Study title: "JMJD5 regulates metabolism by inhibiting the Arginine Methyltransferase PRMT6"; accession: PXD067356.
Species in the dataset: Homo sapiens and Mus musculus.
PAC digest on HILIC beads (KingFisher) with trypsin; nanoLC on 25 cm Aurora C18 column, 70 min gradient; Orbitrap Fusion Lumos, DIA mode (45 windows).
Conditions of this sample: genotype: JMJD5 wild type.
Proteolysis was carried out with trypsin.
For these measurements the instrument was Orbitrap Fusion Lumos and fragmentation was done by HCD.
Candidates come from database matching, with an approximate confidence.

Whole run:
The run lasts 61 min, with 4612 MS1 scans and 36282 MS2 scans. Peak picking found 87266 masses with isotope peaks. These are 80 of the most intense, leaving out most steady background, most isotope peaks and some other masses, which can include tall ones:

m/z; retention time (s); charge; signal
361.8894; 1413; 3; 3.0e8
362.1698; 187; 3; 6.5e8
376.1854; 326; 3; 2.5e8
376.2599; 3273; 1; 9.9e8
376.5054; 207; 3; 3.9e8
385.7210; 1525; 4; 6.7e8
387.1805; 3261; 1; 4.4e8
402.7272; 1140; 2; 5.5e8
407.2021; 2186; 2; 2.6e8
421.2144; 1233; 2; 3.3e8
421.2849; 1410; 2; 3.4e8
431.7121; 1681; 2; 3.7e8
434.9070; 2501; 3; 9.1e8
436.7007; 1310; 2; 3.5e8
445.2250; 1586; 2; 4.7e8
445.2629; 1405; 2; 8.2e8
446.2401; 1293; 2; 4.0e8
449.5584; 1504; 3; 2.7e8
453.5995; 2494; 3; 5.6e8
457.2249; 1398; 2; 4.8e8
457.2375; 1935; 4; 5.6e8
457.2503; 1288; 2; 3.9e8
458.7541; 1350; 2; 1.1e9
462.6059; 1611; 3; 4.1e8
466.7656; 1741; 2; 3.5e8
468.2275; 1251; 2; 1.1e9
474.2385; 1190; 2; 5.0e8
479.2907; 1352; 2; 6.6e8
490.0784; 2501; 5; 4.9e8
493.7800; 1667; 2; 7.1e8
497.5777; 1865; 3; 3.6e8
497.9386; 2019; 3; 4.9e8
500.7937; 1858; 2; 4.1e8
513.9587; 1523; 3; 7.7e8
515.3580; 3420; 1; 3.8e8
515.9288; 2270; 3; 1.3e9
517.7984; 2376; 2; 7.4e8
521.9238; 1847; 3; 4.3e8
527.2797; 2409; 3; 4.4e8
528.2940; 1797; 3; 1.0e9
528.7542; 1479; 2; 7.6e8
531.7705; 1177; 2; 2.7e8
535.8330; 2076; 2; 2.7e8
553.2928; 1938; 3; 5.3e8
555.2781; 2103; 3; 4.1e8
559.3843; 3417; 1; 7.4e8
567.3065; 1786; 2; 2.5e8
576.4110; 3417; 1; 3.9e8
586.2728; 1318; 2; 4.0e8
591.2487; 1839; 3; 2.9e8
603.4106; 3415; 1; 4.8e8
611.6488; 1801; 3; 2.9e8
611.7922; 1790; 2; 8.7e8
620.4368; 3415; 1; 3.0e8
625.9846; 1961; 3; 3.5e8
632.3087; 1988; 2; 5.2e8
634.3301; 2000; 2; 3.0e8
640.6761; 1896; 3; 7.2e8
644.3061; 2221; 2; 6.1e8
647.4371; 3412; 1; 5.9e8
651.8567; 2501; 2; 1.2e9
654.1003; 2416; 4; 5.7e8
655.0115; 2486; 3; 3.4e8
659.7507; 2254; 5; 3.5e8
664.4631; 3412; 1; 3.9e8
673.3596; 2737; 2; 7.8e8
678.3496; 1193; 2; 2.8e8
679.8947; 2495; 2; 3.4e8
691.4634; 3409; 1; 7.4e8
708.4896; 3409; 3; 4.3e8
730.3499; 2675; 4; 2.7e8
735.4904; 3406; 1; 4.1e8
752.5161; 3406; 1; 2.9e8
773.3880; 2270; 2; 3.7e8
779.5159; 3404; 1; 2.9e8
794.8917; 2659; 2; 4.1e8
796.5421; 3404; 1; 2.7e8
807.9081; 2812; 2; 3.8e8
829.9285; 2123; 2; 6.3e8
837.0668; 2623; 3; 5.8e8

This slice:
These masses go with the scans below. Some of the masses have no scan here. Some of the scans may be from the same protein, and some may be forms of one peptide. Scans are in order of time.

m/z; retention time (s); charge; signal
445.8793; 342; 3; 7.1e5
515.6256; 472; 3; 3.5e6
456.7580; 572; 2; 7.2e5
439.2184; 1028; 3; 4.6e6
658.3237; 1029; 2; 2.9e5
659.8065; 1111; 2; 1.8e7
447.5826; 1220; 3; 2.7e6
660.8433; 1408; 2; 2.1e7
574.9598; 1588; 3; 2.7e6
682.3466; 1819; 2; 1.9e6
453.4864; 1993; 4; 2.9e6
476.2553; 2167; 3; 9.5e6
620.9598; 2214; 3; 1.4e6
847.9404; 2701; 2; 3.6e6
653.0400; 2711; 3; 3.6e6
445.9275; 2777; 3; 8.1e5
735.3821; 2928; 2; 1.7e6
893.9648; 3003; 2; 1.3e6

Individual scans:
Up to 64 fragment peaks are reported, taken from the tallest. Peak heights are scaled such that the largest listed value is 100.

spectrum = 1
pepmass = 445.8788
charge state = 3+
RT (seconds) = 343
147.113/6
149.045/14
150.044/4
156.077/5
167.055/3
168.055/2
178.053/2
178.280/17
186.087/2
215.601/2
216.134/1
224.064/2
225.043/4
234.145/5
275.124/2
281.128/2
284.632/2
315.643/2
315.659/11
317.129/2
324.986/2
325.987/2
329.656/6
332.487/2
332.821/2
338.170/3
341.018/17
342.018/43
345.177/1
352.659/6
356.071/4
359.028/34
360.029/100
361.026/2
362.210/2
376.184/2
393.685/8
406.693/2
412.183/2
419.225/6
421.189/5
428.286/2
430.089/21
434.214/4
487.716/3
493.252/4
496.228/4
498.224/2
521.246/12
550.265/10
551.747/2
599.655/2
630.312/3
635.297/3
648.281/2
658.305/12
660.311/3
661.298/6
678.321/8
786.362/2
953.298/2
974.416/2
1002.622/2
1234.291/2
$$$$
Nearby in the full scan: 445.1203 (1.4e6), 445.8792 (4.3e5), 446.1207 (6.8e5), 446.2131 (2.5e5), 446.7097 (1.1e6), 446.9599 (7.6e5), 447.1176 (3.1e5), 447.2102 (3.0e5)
Ion assignments:
147.113 y1
234.145 y2
419.225 y4
550.265 y5
678.321 y6
434.214 b3
521.246 b4
658.305 b5
329.656 b5 2+
786.362 b6
393.685 b6 2+
974.416 b8
487.716 b8 2+
551.747 b9 2+
216.134 y2-H2O
345.177 y3-NH3
660.311 y6-H2O
661.298 y6-NH3
493.252 a4
630.312 a5
317.129 int(QMG)
Proposed peptides:
  RYNSHQMGQSK - high
From: F-box only protein 38 (FBXO38, Q6PIJ6)

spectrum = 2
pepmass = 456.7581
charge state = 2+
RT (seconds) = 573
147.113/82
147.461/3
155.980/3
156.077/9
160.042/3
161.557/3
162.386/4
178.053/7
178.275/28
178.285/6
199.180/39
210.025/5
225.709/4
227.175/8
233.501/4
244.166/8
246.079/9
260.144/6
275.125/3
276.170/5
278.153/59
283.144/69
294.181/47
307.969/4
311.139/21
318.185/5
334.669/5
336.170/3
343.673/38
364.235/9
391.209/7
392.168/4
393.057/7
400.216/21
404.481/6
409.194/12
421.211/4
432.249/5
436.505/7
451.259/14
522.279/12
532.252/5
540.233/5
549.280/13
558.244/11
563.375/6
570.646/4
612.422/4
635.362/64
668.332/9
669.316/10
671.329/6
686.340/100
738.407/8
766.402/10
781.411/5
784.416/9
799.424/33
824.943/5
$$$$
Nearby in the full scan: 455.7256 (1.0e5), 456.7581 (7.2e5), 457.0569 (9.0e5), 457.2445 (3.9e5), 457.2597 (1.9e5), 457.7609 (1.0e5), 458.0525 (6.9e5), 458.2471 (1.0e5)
Ion assignments:
147.113 y1
278.153 y2
549.280 y4
686.340 y5
343.673 y5 2+
799.424 y6
400.216 y6 2+
227.175 b2
364.235 b3
635.362 b5
318.185 b5 2+
766.402 b6
260.144 y2-H2O
532.252 y4-NH3
668.332 y5-H2O
669.316 y5-NH3
334.669 y5-H2O 2+
781.411 y6-H2O
391.209 y6-H2O 2+
199.180 a2
738.407 a6
409.194 int(HRD)
522.279 int(LHRD)
540.233 int(HRDM)
Proposed peptides:
  ILHRDMK - high
From: Cyclin-dependent kinase 9 (CDK9, P50750) (or a close relative)

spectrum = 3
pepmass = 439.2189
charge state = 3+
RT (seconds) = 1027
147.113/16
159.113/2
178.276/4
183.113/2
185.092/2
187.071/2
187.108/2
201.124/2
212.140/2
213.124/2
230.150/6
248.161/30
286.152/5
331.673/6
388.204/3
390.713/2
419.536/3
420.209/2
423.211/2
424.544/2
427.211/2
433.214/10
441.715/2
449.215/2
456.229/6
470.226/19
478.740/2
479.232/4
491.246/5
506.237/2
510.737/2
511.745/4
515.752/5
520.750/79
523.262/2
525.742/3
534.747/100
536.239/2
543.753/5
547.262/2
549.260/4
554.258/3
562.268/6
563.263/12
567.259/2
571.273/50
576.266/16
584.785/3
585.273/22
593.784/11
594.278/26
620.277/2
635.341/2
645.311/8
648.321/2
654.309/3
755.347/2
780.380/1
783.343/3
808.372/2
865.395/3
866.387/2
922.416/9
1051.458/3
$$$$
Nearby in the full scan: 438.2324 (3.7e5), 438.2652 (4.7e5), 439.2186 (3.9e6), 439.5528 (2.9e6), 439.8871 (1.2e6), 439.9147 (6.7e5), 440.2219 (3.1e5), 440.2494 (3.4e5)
Ion assignments:
147.113 y1
248.161 y2
491.246 y5
654.309 y6
515.752 y9 2+
286.152 b2
449.215 b3
506.237 b4
331.673 b5 2+
441.715 b7 2+
470.226 b8 2+
534.747 b9 2+
585.273 b10 2+
230.150 y2-H2O
645.311 b5-NH3
808.372 b6-NH3
865.395 b7-NH3
922.416 b8-NH3
1051.458 b9-NH3
525.742 b9-H2O 2+
576.266 b10-H2O 2+
433.214 prec-H2O 3+
187.071 int(GE)
Proposed peptides:
  [+42.0106]-SRYGRYGGETK - high
From: Serine/arginine-rich splicing factor 7 (SRSF7, Q16629)

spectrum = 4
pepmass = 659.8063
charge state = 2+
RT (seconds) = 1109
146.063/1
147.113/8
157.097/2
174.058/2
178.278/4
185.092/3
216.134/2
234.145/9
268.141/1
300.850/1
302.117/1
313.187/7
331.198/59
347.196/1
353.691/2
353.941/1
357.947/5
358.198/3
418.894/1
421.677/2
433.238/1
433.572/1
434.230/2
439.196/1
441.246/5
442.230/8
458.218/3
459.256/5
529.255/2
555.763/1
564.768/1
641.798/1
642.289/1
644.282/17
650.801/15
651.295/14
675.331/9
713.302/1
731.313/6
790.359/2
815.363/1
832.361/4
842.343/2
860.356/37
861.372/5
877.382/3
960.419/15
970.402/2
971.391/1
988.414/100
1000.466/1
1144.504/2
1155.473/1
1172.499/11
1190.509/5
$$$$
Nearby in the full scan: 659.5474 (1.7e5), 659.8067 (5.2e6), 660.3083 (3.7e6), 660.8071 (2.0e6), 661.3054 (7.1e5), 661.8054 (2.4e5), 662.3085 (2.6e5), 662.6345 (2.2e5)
Ion assignments:
147.113 y1
234.145 y2
331.198 y3
459.256 y4
675.331 y6
790.359 y7
174.058 b1
302.117 b2
458.218 b3
529.255 b4
644.282 b5
731.313 b6
860.356 b7
988.414 b8
1172.499 b10
216.134 y2-H2O
313.187 y3-H2O
441.246 y4-H2O
442.230 y4-NH3
1000.466 y9-NH3
564.768 y10-NH3 2+
713.302 b6-H2O
842.343 b7-H2O
421.677 b7-H2O 2+
970.402 b8-H2O
971.391 b8-NH3
1155.473 b10-NH3
146.063 a1
832.361 a7
960.419 a8
1144.504 a10
650.801 prec-H2O 2+
651.295 prec-NH3 2+
157.097 int(PS-CO)
185.092 int(PS)
Proposed peptides:
  [+42.0106]-MQRADSEQPSK - high
From: Deoxynucleoside triphosphate triphosphohydrolase SAMHD1 (SAMHD1, Q9Y3Z3)

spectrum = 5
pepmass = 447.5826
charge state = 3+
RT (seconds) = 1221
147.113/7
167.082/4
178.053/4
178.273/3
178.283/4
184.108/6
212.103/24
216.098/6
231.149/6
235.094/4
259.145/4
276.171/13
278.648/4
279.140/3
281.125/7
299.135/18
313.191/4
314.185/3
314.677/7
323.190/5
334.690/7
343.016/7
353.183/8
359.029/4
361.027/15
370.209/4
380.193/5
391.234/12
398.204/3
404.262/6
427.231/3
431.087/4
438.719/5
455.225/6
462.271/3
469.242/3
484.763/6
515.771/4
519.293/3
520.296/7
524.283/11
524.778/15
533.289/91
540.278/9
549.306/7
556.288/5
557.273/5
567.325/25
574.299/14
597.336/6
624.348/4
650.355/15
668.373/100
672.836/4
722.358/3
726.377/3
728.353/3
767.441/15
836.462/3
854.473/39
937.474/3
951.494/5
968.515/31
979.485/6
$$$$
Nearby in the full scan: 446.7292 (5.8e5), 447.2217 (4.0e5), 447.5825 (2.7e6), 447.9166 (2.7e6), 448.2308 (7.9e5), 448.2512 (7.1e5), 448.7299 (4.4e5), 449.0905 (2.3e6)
Ion assignments:
147.113 y1
404.262 y3
567.325 y4
668.373 y5
334.690 y5 2+
767.441 y6
854.473 y7
968.515 y8
484.763 y8 2+
533.289 y9 2+
597.336 y10 2+
276.171 b2
574.299 b5
937.474 b8
469.242 b8 2+
836.462 y7-H2O
951.494 y8-NH3
524.283 y9-H2O 2+
524.778 y9-NH3 2+
259.145 b2-NH3
556.288 b5-H2O
557.273 b5-NH3
278.648 b5-H2O 2+
279.140 b5-NH3 2+
184.108 int(PN-CO)
212.103 int(PN)
281.125 int(PNS-H2O)
299.135 int(PNS)
398.204 int(PNSV)
427.231 int(KPNS)
Proposed peptides:
  FKPNSVTYRTK - high
From: ATP-dependent RNA helicase DHX30 (DHX30, Q7L2E3)

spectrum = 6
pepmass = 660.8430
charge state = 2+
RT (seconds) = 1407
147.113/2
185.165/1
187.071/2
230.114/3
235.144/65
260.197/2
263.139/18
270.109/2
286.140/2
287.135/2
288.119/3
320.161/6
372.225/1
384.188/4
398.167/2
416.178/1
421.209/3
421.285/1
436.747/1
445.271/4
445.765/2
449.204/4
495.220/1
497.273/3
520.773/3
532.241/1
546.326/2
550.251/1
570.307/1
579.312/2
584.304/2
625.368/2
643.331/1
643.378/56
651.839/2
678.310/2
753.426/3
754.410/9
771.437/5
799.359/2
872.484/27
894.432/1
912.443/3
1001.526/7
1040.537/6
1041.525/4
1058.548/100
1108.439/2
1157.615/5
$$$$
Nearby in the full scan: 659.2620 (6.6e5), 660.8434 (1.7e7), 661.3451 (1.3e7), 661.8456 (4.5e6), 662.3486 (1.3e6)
Ion assignments:
147.113 y1
260.197 y2
546.326 y5
643.378 y6
771.437 y7
872.484 y8
436.747 y8 2+
1001.526 y9
1058.548 y10
1157.615 y11
579.312 y11 2+
263.139 b2
320.161 b3
449.204 b4
550.251 b5
678.310 b6
625.368 y6-H2O
753.426 y7-H2O
754.410 y7-NH3
1040.537 y10-H2O
1041.525 y10-NH3
520.773 y10-H2O 2+
570.307 y11-H2O 2+
532.241 b5-H2O
235.144 a2
421.209 a4
651.839 prec-H2O 2+
187.071 int(GE)
230.114 int(TQ)
270.109 int(GET-H2O)
286.140 int(VGE)
287.135 int(TGQ)
288.119 int(GET)
384.188 int(QPTG)
416.178 int(GETQ)
497.273 int(PTGQI)
Proposed peptides:
  YVGETQPTGQIK - high
From: Deoxynucleoside triphosphate triphosphohydrolase SAMHD1 (SAMHD1, Q9Y3Z3)

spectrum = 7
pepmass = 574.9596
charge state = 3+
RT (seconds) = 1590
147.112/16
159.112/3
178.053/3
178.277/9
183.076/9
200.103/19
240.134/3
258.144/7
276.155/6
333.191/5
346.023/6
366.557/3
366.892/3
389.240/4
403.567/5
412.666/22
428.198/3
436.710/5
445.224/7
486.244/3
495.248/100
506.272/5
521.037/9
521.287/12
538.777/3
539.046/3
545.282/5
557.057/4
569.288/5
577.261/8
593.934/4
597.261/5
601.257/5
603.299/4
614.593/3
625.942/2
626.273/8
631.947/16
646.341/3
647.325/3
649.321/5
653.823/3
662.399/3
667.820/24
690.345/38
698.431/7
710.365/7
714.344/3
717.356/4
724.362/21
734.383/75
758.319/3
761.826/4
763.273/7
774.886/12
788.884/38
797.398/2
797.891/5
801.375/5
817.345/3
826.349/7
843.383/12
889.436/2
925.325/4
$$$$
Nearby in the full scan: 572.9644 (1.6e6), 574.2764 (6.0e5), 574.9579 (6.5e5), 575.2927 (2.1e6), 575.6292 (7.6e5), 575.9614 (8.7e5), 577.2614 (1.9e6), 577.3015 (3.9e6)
Ion assignments:
147.112 y1
276.155 y2
389.240 y3
647.325 y5
495.248 y8 2+
506.272 b4
734.383 b6
538.777 b9 2+
603.299 b10 2+
667.820 b11 2+
724.362 b12 2+
788.884 b13 2+
258.144 y2-H2O
486.244 y8-H2O 2+
774.886 y13-H2O 2+
717.356 b6-NH3
569.288 prec-NH3 3+
Proposed peptides:
  RSVYIDARDEELEK - high
From: Zinc finger CCCH domain-containing protein 15 (ZC3H15, Q8WU90)

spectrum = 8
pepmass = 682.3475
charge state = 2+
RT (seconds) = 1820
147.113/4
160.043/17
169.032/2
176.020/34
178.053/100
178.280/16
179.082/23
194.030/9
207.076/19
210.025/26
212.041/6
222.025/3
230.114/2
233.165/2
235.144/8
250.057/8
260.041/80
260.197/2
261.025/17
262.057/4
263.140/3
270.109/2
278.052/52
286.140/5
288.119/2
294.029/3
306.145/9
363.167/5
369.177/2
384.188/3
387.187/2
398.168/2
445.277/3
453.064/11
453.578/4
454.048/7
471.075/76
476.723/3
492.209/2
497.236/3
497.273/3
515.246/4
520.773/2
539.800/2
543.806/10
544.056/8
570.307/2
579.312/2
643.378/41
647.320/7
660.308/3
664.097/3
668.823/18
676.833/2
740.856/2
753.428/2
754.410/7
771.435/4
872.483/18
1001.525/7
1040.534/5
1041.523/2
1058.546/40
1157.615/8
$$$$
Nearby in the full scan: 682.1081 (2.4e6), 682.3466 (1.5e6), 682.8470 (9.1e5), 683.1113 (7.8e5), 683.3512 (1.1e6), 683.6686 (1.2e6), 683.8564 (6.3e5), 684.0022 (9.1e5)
Against scan 6, the neutral mass is about 43.01 Da heavier. Shared peaks include that scan's y2, y6, y7, y8, y9, y10, y11 and y11 2+. Shifted by that mass: that scan's b2 to 306.145, b3 to 363.167, b4 to 492.209.
Ion assignments:
147.113 y1
260.197 y2
445.277 y4
643.378 y6
771.435 y7
872.483 y8
1001.525 y9
1058.546 y10
1157.615 y11
579.312 y11 2+
207.076 b1
306.145 b2
363.167 b3
492.209 b4
753.428 y7-H2O
754.410 y7-NH3
1040.534 y10-H2O
1041.523 y10-NH3
520.773 y10-H2O 2+
570.307 y11-H2O 2+
179.082 a1
270.109 int(GET-H2O)
286.140 int(VGE)
288.119 int(GET)
384.188 int(QPTG)
387.187 int(VGET)
497.273 int(PTGQI)
Proposed peptides:
  [+43.0058]-YVGETQPTGQIK - fairly high
From: Deoxynucleoside triphosphate triphosphohydrolase SAMHD1 (SAMHD1, Q9Y3Z3)

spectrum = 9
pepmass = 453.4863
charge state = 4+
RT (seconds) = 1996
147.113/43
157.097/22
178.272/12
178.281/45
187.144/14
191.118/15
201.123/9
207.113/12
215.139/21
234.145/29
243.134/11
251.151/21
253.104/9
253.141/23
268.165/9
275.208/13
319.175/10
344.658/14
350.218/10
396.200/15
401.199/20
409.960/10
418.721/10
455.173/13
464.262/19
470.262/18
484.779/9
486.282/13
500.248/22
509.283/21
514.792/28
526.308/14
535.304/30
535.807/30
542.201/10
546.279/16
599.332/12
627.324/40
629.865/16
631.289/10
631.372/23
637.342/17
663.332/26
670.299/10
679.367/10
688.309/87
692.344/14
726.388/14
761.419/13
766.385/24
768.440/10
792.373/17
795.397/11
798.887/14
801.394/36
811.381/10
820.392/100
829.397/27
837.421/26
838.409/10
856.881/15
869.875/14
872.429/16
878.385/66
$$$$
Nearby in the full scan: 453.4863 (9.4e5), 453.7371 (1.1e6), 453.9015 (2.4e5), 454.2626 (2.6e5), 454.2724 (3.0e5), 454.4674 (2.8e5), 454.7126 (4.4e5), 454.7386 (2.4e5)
Ion assignments:
147.113 y1
234.145 y2
500.248 y4
631.289 y5
688.309 y6
344.658 y6 2+
801.394 y7
401.199 y7 2+
872.429 y8
157.097 b2
670.299 y6-H2O
455.173 int(GMHE)
526.308 int(QQRL)
Proposed peptides:
  GVQQRLQEALGMHESK - high
From: ATP-dependent RNA helicase DHX30 (DHX30, Q7L2E3)

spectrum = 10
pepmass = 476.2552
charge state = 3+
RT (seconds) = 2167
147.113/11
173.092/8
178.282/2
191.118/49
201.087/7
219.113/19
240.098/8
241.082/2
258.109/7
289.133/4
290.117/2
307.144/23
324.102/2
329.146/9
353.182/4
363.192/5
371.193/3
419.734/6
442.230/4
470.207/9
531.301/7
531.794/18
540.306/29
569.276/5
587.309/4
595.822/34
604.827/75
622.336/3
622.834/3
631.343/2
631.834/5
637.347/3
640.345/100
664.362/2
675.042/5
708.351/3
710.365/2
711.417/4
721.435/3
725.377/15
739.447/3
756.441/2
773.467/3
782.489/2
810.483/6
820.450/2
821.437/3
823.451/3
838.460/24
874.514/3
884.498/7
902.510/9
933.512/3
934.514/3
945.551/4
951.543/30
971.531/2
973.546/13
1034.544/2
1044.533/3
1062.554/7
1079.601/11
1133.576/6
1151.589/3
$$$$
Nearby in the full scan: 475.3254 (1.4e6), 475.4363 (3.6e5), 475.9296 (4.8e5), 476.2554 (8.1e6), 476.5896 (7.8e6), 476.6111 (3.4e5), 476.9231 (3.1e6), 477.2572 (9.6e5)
Ion assignments:
147.113 y1
307.144 y2
470.207 y3
569.276 y4
725.377 y5
363.192 y5 2+
838.460 y6
419.734 y6 2+
951.543 y7
1079.601 y8
540.306 y8 2+
604.827 y9 2+
640.345 y10 2+
219.113 b2
289.133 y2-H2O
290.117 y2-NH3
708.351 y5-NH3
821.437 y6-NH3
934.514 y7-NH3
531.794 y8-NH3 2+
595.822 y9-H2O 2+
631.343 y10-H2O 2+
631.834 y10-NH3 2+
191.118 a2
173.092 int(AE-CO)
201.087 int(AE)
240.098 int(EQ-H2O)
258.109 int(EQ)
324.102 int(YC[+57.0215])
329.146 int(AEQ)
353.182 int(EQL-H2O)
371.193 int(EQL)
442.230 int(AEQL)
Proposed peptides:
  FAEQLIRVYC[+57.0215]K - high
From: Deoxynucleoside triphosphate triphosphohydrolase SAMHD1 (SAMHD1, Q9Y3Z3)

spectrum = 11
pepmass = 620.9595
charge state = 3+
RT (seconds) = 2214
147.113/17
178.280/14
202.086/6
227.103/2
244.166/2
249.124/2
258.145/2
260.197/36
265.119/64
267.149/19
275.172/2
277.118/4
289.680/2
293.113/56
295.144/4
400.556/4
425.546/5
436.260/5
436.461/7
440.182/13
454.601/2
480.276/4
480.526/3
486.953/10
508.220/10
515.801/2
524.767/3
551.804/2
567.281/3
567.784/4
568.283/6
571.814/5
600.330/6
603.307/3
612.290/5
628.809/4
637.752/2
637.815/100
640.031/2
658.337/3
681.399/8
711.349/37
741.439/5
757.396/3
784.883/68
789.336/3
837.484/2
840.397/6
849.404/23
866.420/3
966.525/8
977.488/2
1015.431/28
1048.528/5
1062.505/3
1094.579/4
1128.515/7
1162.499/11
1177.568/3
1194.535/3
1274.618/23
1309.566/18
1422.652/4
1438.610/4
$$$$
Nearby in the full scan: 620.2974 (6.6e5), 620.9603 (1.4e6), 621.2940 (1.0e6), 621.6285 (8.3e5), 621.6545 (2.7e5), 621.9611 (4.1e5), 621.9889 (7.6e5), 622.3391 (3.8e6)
Ion assignments:
147.113 y1
260.197 y2
977.488 y8
1048.528 y9
524.767 y9 2+
1177.568 y10
1274.618 y11
637.815 y11 2+
711.349 y12 2+
784.883 y13 2+
849.404 y14 2+
293.113 b2
440.182 b3
628.809 y11-H2O 2+
840.397 y14-H2O 2+
265.119 a2
227.103 int(PE)
249.124 int(EF-CO)
267.149 int(FF-CO)
277.118 int(EF)
295.144 int(FF)
Proposed peptides:
  YEFFPEATRSEEDLK - high
From: F-box only protein 38 (FBXO38, Q6PIJ6)

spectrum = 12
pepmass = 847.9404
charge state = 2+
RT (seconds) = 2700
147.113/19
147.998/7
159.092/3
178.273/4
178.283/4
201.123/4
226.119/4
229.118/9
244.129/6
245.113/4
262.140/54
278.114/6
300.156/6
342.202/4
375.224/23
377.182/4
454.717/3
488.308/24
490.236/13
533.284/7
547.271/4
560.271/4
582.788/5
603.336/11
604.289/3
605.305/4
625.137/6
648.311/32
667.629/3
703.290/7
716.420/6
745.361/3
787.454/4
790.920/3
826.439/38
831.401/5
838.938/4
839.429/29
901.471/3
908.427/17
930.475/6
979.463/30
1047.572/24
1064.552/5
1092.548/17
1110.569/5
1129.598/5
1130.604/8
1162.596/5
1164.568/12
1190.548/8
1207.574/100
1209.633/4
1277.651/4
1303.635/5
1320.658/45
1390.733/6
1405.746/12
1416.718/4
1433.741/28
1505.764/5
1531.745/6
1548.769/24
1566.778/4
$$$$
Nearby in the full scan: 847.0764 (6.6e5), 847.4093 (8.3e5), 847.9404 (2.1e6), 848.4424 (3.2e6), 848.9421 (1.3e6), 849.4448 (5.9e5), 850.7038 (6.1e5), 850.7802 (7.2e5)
Ion assignments:
147.113 y1
262.140 y2
375.224 y3
488.308 y4
603.336 y5
716.420 y6
787.454 y7
1047.572 y9
1162.596 y10
790.920 y13 2+
278.114 b2
377.182 b3
533.284 b4
648.311 b5
745.361 b6
908.427 b7
454.717 b7 2+
979.463 b8
490.236 b8 2+
1092.548 b9
1207.574 b10
604.289 b10 2+
1320.658 b11
1433.741 b12
1548.769 b13
244.129 y2-H2O
245.113 y2-NH3
1190.548 b10-NH3
1303.635 b11-NH3
1416.718 b12-NH3
1531.745 b13-NH3
1064.552 a9
1405.746 a12
838.938 prec-H2O 2+
839.429 prec-NH3 2+
201.123 int(LD-CO)
229.118 int(LD)
300.156 int(ALD)
342.202 int(LDL)
560.271 int(PYALD)
Proposed peptides:
  [+43.0058]-AYVRDPYALDLIDK - medium
From: Cyclin-dependent kinase 9 (CDK9, P50750), if the peptide is right

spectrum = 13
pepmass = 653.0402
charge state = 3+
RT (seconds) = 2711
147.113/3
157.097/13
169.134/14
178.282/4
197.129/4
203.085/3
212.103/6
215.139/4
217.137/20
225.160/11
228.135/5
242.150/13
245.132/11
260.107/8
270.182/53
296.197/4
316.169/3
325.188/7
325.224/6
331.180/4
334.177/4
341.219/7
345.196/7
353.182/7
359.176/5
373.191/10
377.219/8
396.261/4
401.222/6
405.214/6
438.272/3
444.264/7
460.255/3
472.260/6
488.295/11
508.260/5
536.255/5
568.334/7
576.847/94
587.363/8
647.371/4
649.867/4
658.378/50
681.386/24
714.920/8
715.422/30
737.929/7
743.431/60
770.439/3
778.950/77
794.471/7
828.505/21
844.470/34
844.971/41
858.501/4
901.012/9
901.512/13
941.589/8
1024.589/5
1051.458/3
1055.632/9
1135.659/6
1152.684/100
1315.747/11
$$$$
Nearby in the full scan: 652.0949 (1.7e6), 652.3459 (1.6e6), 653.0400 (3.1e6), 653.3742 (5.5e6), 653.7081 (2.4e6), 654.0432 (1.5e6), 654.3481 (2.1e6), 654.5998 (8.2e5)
Ion assignments:
147.113 y1
488.295 y4
587.363 y5
715.422 y6
828.505 y7
941.589 y8
1055.632 y9
1152.684 y10
576.847 y10 2+
1315.747 y11
658.378 y11 2+
714.920 y12 2+
743.431 y13 2+
778.950 y14 2+
844.470 y15 2+
901.012 y16 2+
157.097 b2
270.182 b3
401.222 b4
472.260 b5
1135.659 y10-NH3
568.334 y10-NH3 2+
649.867 y11-NH3 2+
770.439 y14-NH3 2+
444.264 a5
647.371 prec-NH3 3+
203.085 int(MA)
212.103 int(PN)
217.137 int(LM-CO)
228.135 int(NL)
242.150 int(IQ)
245.132 int(LM)
260.107 int(MAG)
316.169 int(LMA)
325.188 int(PNL)
334.177 int(GLY)
341.219 int(NLI)
373.191 int(LMAG)
405.214 int(AGLY)
438.272 int(PNLI)
844.971 y15 2+ iso1
901.512 y16 2+ iso1
Proposed peptides:
  GVLMAGLYPNLIQVRQGK - high
From: ATP-dependent RNA helicase DHX30 (DHX30, Q7L2E3)

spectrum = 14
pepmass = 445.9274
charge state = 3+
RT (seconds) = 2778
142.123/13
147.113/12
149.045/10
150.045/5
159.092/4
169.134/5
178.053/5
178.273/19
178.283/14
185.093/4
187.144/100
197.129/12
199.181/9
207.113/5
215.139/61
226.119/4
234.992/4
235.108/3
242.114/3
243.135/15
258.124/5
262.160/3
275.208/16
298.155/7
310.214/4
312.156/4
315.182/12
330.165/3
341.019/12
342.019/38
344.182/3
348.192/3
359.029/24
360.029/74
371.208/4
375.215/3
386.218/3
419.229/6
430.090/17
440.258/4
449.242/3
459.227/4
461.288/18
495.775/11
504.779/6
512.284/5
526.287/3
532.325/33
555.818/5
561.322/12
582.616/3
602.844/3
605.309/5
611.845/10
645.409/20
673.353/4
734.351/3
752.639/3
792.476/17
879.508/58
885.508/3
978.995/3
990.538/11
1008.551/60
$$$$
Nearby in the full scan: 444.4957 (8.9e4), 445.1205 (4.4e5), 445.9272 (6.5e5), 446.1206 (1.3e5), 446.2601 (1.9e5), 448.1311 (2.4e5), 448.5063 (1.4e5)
Ion assignments:
147.113 y1
275.208 y2
461.288 y3
532.325 y4
645.409 y5
792.476 y6
879.508 y7
440.258 y7 2+
1008.551 y8
504.779 y8 2+
561.322 y9 2+
611.845 y10 2+
215.139 b2
990.538 y8-H2O
495.775 y8-H2O 2+
602.844 y10-H2O 2+
197.129 b2-H2O
310.214 b3-H2O
526.287 b5-H2O
673.353 b6-H2O
187.144 a2
207.113 int(SF-CO)
235.108 int(SF)
243.135 int(LE)
258.124 int(AW)
312.156 int(LES-H2O)
315.182 int(WK)
330.165 int(LES)
344.182 int(TLE)
348.192 int(SFL)
371.208 int(LAW)
386.218 int(AWK)
419.229 int(SFLA)
159.092 imm W
Proposed peptides:
  ITLESFLAWKK - high
From: Zinc finger CCCH domain-containing protein 15 (ZC3H15, Q8WU90)

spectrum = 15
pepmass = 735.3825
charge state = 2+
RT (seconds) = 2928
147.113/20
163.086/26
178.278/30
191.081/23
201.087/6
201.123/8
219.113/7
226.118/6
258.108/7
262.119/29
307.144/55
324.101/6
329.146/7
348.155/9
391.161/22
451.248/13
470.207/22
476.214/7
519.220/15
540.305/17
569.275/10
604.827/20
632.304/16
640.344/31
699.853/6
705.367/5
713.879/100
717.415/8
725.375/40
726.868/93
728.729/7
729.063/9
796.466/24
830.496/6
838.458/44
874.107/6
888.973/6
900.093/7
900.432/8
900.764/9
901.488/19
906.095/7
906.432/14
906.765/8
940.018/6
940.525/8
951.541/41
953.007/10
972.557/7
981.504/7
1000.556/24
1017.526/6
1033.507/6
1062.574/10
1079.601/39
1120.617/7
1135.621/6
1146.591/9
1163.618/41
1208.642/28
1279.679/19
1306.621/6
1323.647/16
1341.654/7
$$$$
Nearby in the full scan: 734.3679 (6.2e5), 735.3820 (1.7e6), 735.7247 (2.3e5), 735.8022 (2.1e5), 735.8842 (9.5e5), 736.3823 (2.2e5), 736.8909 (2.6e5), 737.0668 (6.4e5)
Compared with scan 10, the neutral mass is about 43.01 Da heavier. Recurring here: scan 10's y4, y5, y6, y7, y8, y8 2+, y9 2+ and y10 2+. Moved by the same mass: that scan's b2 to 262.119.
Ion assignments:
147.113 y1
307.144 y2
470.207 y3
569.275 y4
725.375 y5
838.458 y6
951.541 y7
1079.601 y8
540.305 y8 2+
1208.642 y9
604.827 y9 2+
1279.679 y10
640.344 y10 2+
191.081 b1
262.119 b2
391.161 b3
519.220 b4
632.304 b5
901.488 b7
451.248 b7 2+
1000.556 b8
1163.618 b9
1323.647 b10
1062.574 y8-NH3
1146.591 b9-NH3
1306.621 b10-NH3
163.086 a1
972.557 a8
1135.621 a9
726.868 prec-NH3 2+
201.087 int(AE)
258.108 int(EQ)
324.101 int(YC[+57.0215])
329.146 int(AEQ)
Proposed peptides:
  [+43.0058]-FAEQLIRVYC[+57.0215]K - fairly high
From: Deoxynucleoside triphosphate triphosphohydrolase SAMHD1 (SAMHD1, Q9Y3Z3)

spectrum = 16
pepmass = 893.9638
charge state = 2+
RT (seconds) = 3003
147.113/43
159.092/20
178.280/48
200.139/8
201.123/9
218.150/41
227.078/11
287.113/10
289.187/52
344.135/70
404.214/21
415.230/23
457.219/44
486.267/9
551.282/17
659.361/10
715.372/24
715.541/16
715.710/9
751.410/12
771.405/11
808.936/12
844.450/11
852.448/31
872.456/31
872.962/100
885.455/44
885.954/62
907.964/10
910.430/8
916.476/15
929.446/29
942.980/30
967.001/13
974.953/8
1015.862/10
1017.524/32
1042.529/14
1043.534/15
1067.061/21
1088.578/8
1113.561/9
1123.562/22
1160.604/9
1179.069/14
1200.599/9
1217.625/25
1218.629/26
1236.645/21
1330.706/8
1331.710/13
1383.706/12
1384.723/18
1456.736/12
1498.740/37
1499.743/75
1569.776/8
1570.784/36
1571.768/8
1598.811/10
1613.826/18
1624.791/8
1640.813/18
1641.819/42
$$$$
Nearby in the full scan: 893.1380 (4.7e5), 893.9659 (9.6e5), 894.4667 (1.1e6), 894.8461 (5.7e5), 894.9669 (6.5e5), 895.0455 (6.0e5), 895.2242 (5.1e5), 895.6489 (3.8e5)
Ion assignments:
147.113 y1
218.150 y2
289.187 y3
404.214 y4
551.282 y5
1160.604 y10
1217.625 y11
1330.706 y12
287.113 b2
344.135 b3
457.219 b4
1123.562 b10
1236.645 b11
1383.706 b12
1498.740 b13
1569.776 b14
1640.813 b15
200.139 y2-H2O
201.123 y2-NH3
1200.599 y11-NH3
1218.629 b11-H2O
885.455 prec-NH3 2+
159.092 imm W
885.954 prec-NH3 2+ iso1
Proposed peptides:
  [+43.0058]-GWGLLGPRNELFDAAK - fairly high
From: ATP-dependent RNA helicase DHX30 (DHX30, Q7L2E3)

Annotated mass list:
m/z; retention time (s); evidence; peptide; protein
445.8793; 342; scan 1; RYNSHQMGQSK; FBXO38
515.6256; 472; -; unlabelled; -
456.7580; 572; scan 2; ILHRDMK; CDK9 (or a close relative)
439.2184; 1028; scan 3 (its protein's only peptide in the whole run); [+42.0106]-SRYGRYGGETK; SRSF7 (rests on one peptide)
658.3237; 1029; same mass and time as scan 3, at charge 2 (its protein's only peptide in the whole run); [+42.0106]-SRYGRYGGETK; SRSF7 (rests on one peptide)
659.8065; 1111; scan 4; [+42.0106]-MQRADSEQPSK; SAMHD1
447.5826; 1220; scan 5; FKPNSVTYRTK; DHX30
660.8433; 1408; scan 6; YVGETQPTGQIK; SAMHD1
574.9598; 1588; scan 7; RSVYIDARDEELEK; ZC3H15
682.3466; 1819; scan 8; [+43.0058]-YVGETQPTGQIK; SAMHD1
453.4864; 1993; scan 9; GVQQRLQEALGMHESK; DHX30
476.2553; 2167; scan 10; FAEQLIRVYC[+57.0215]K; SAMHD1
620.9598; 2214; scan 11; YEFFPEATRSEEDLK; FBXO38
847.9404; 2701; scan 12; [+43.0058]-AYVRDPYALDLIDK (uncertain); CDK9, if the peptide is right
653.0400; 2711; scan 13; GVLMAGLYPNLIQVRQGK; DHX30
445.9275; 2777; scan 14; ITLESFLAWKK; ZC3H15
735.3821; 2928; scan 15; [+43.0058]-FAEQLIRVYC[+57.0215]K; SAMHD1
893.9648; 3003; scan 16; [+43.0058]-GWGLLGPRNELFDAAK; DHX30

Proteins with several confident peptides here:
- Scans 1 and 11: 2 peptides of F-box only protein 38 (FBXO38, Q6PIJ6). These scans cover residues 651-661 and 1062-1076 of its 1188 residues.
- Scans 4, 6, 8, 10 and 15: 3 peptides of Deoxynucleoside triphosphate triphosphohydrolase SAMHD1 (SAMHD1, Q9Y3Z3). These scans cover residues 1-11, 456-467 and 545-555 of its 626 residues.
- Scans 5, 9, 13 and 16: 4 peptides of ATP-dependent RNA helicase DHX30 (DHX30, Q7L2E3). These scans cover residues 123-138, 683-698, 1017-1034 and 1041-1051 of its 1194 residues.
- Scans 7 and 14: 2 peptides of Zinc finger CCCH domain-containing protein 15 (ZC3H15, Q8WU90). These scans cover residues 134-147 and 250-260 of its 426 residues.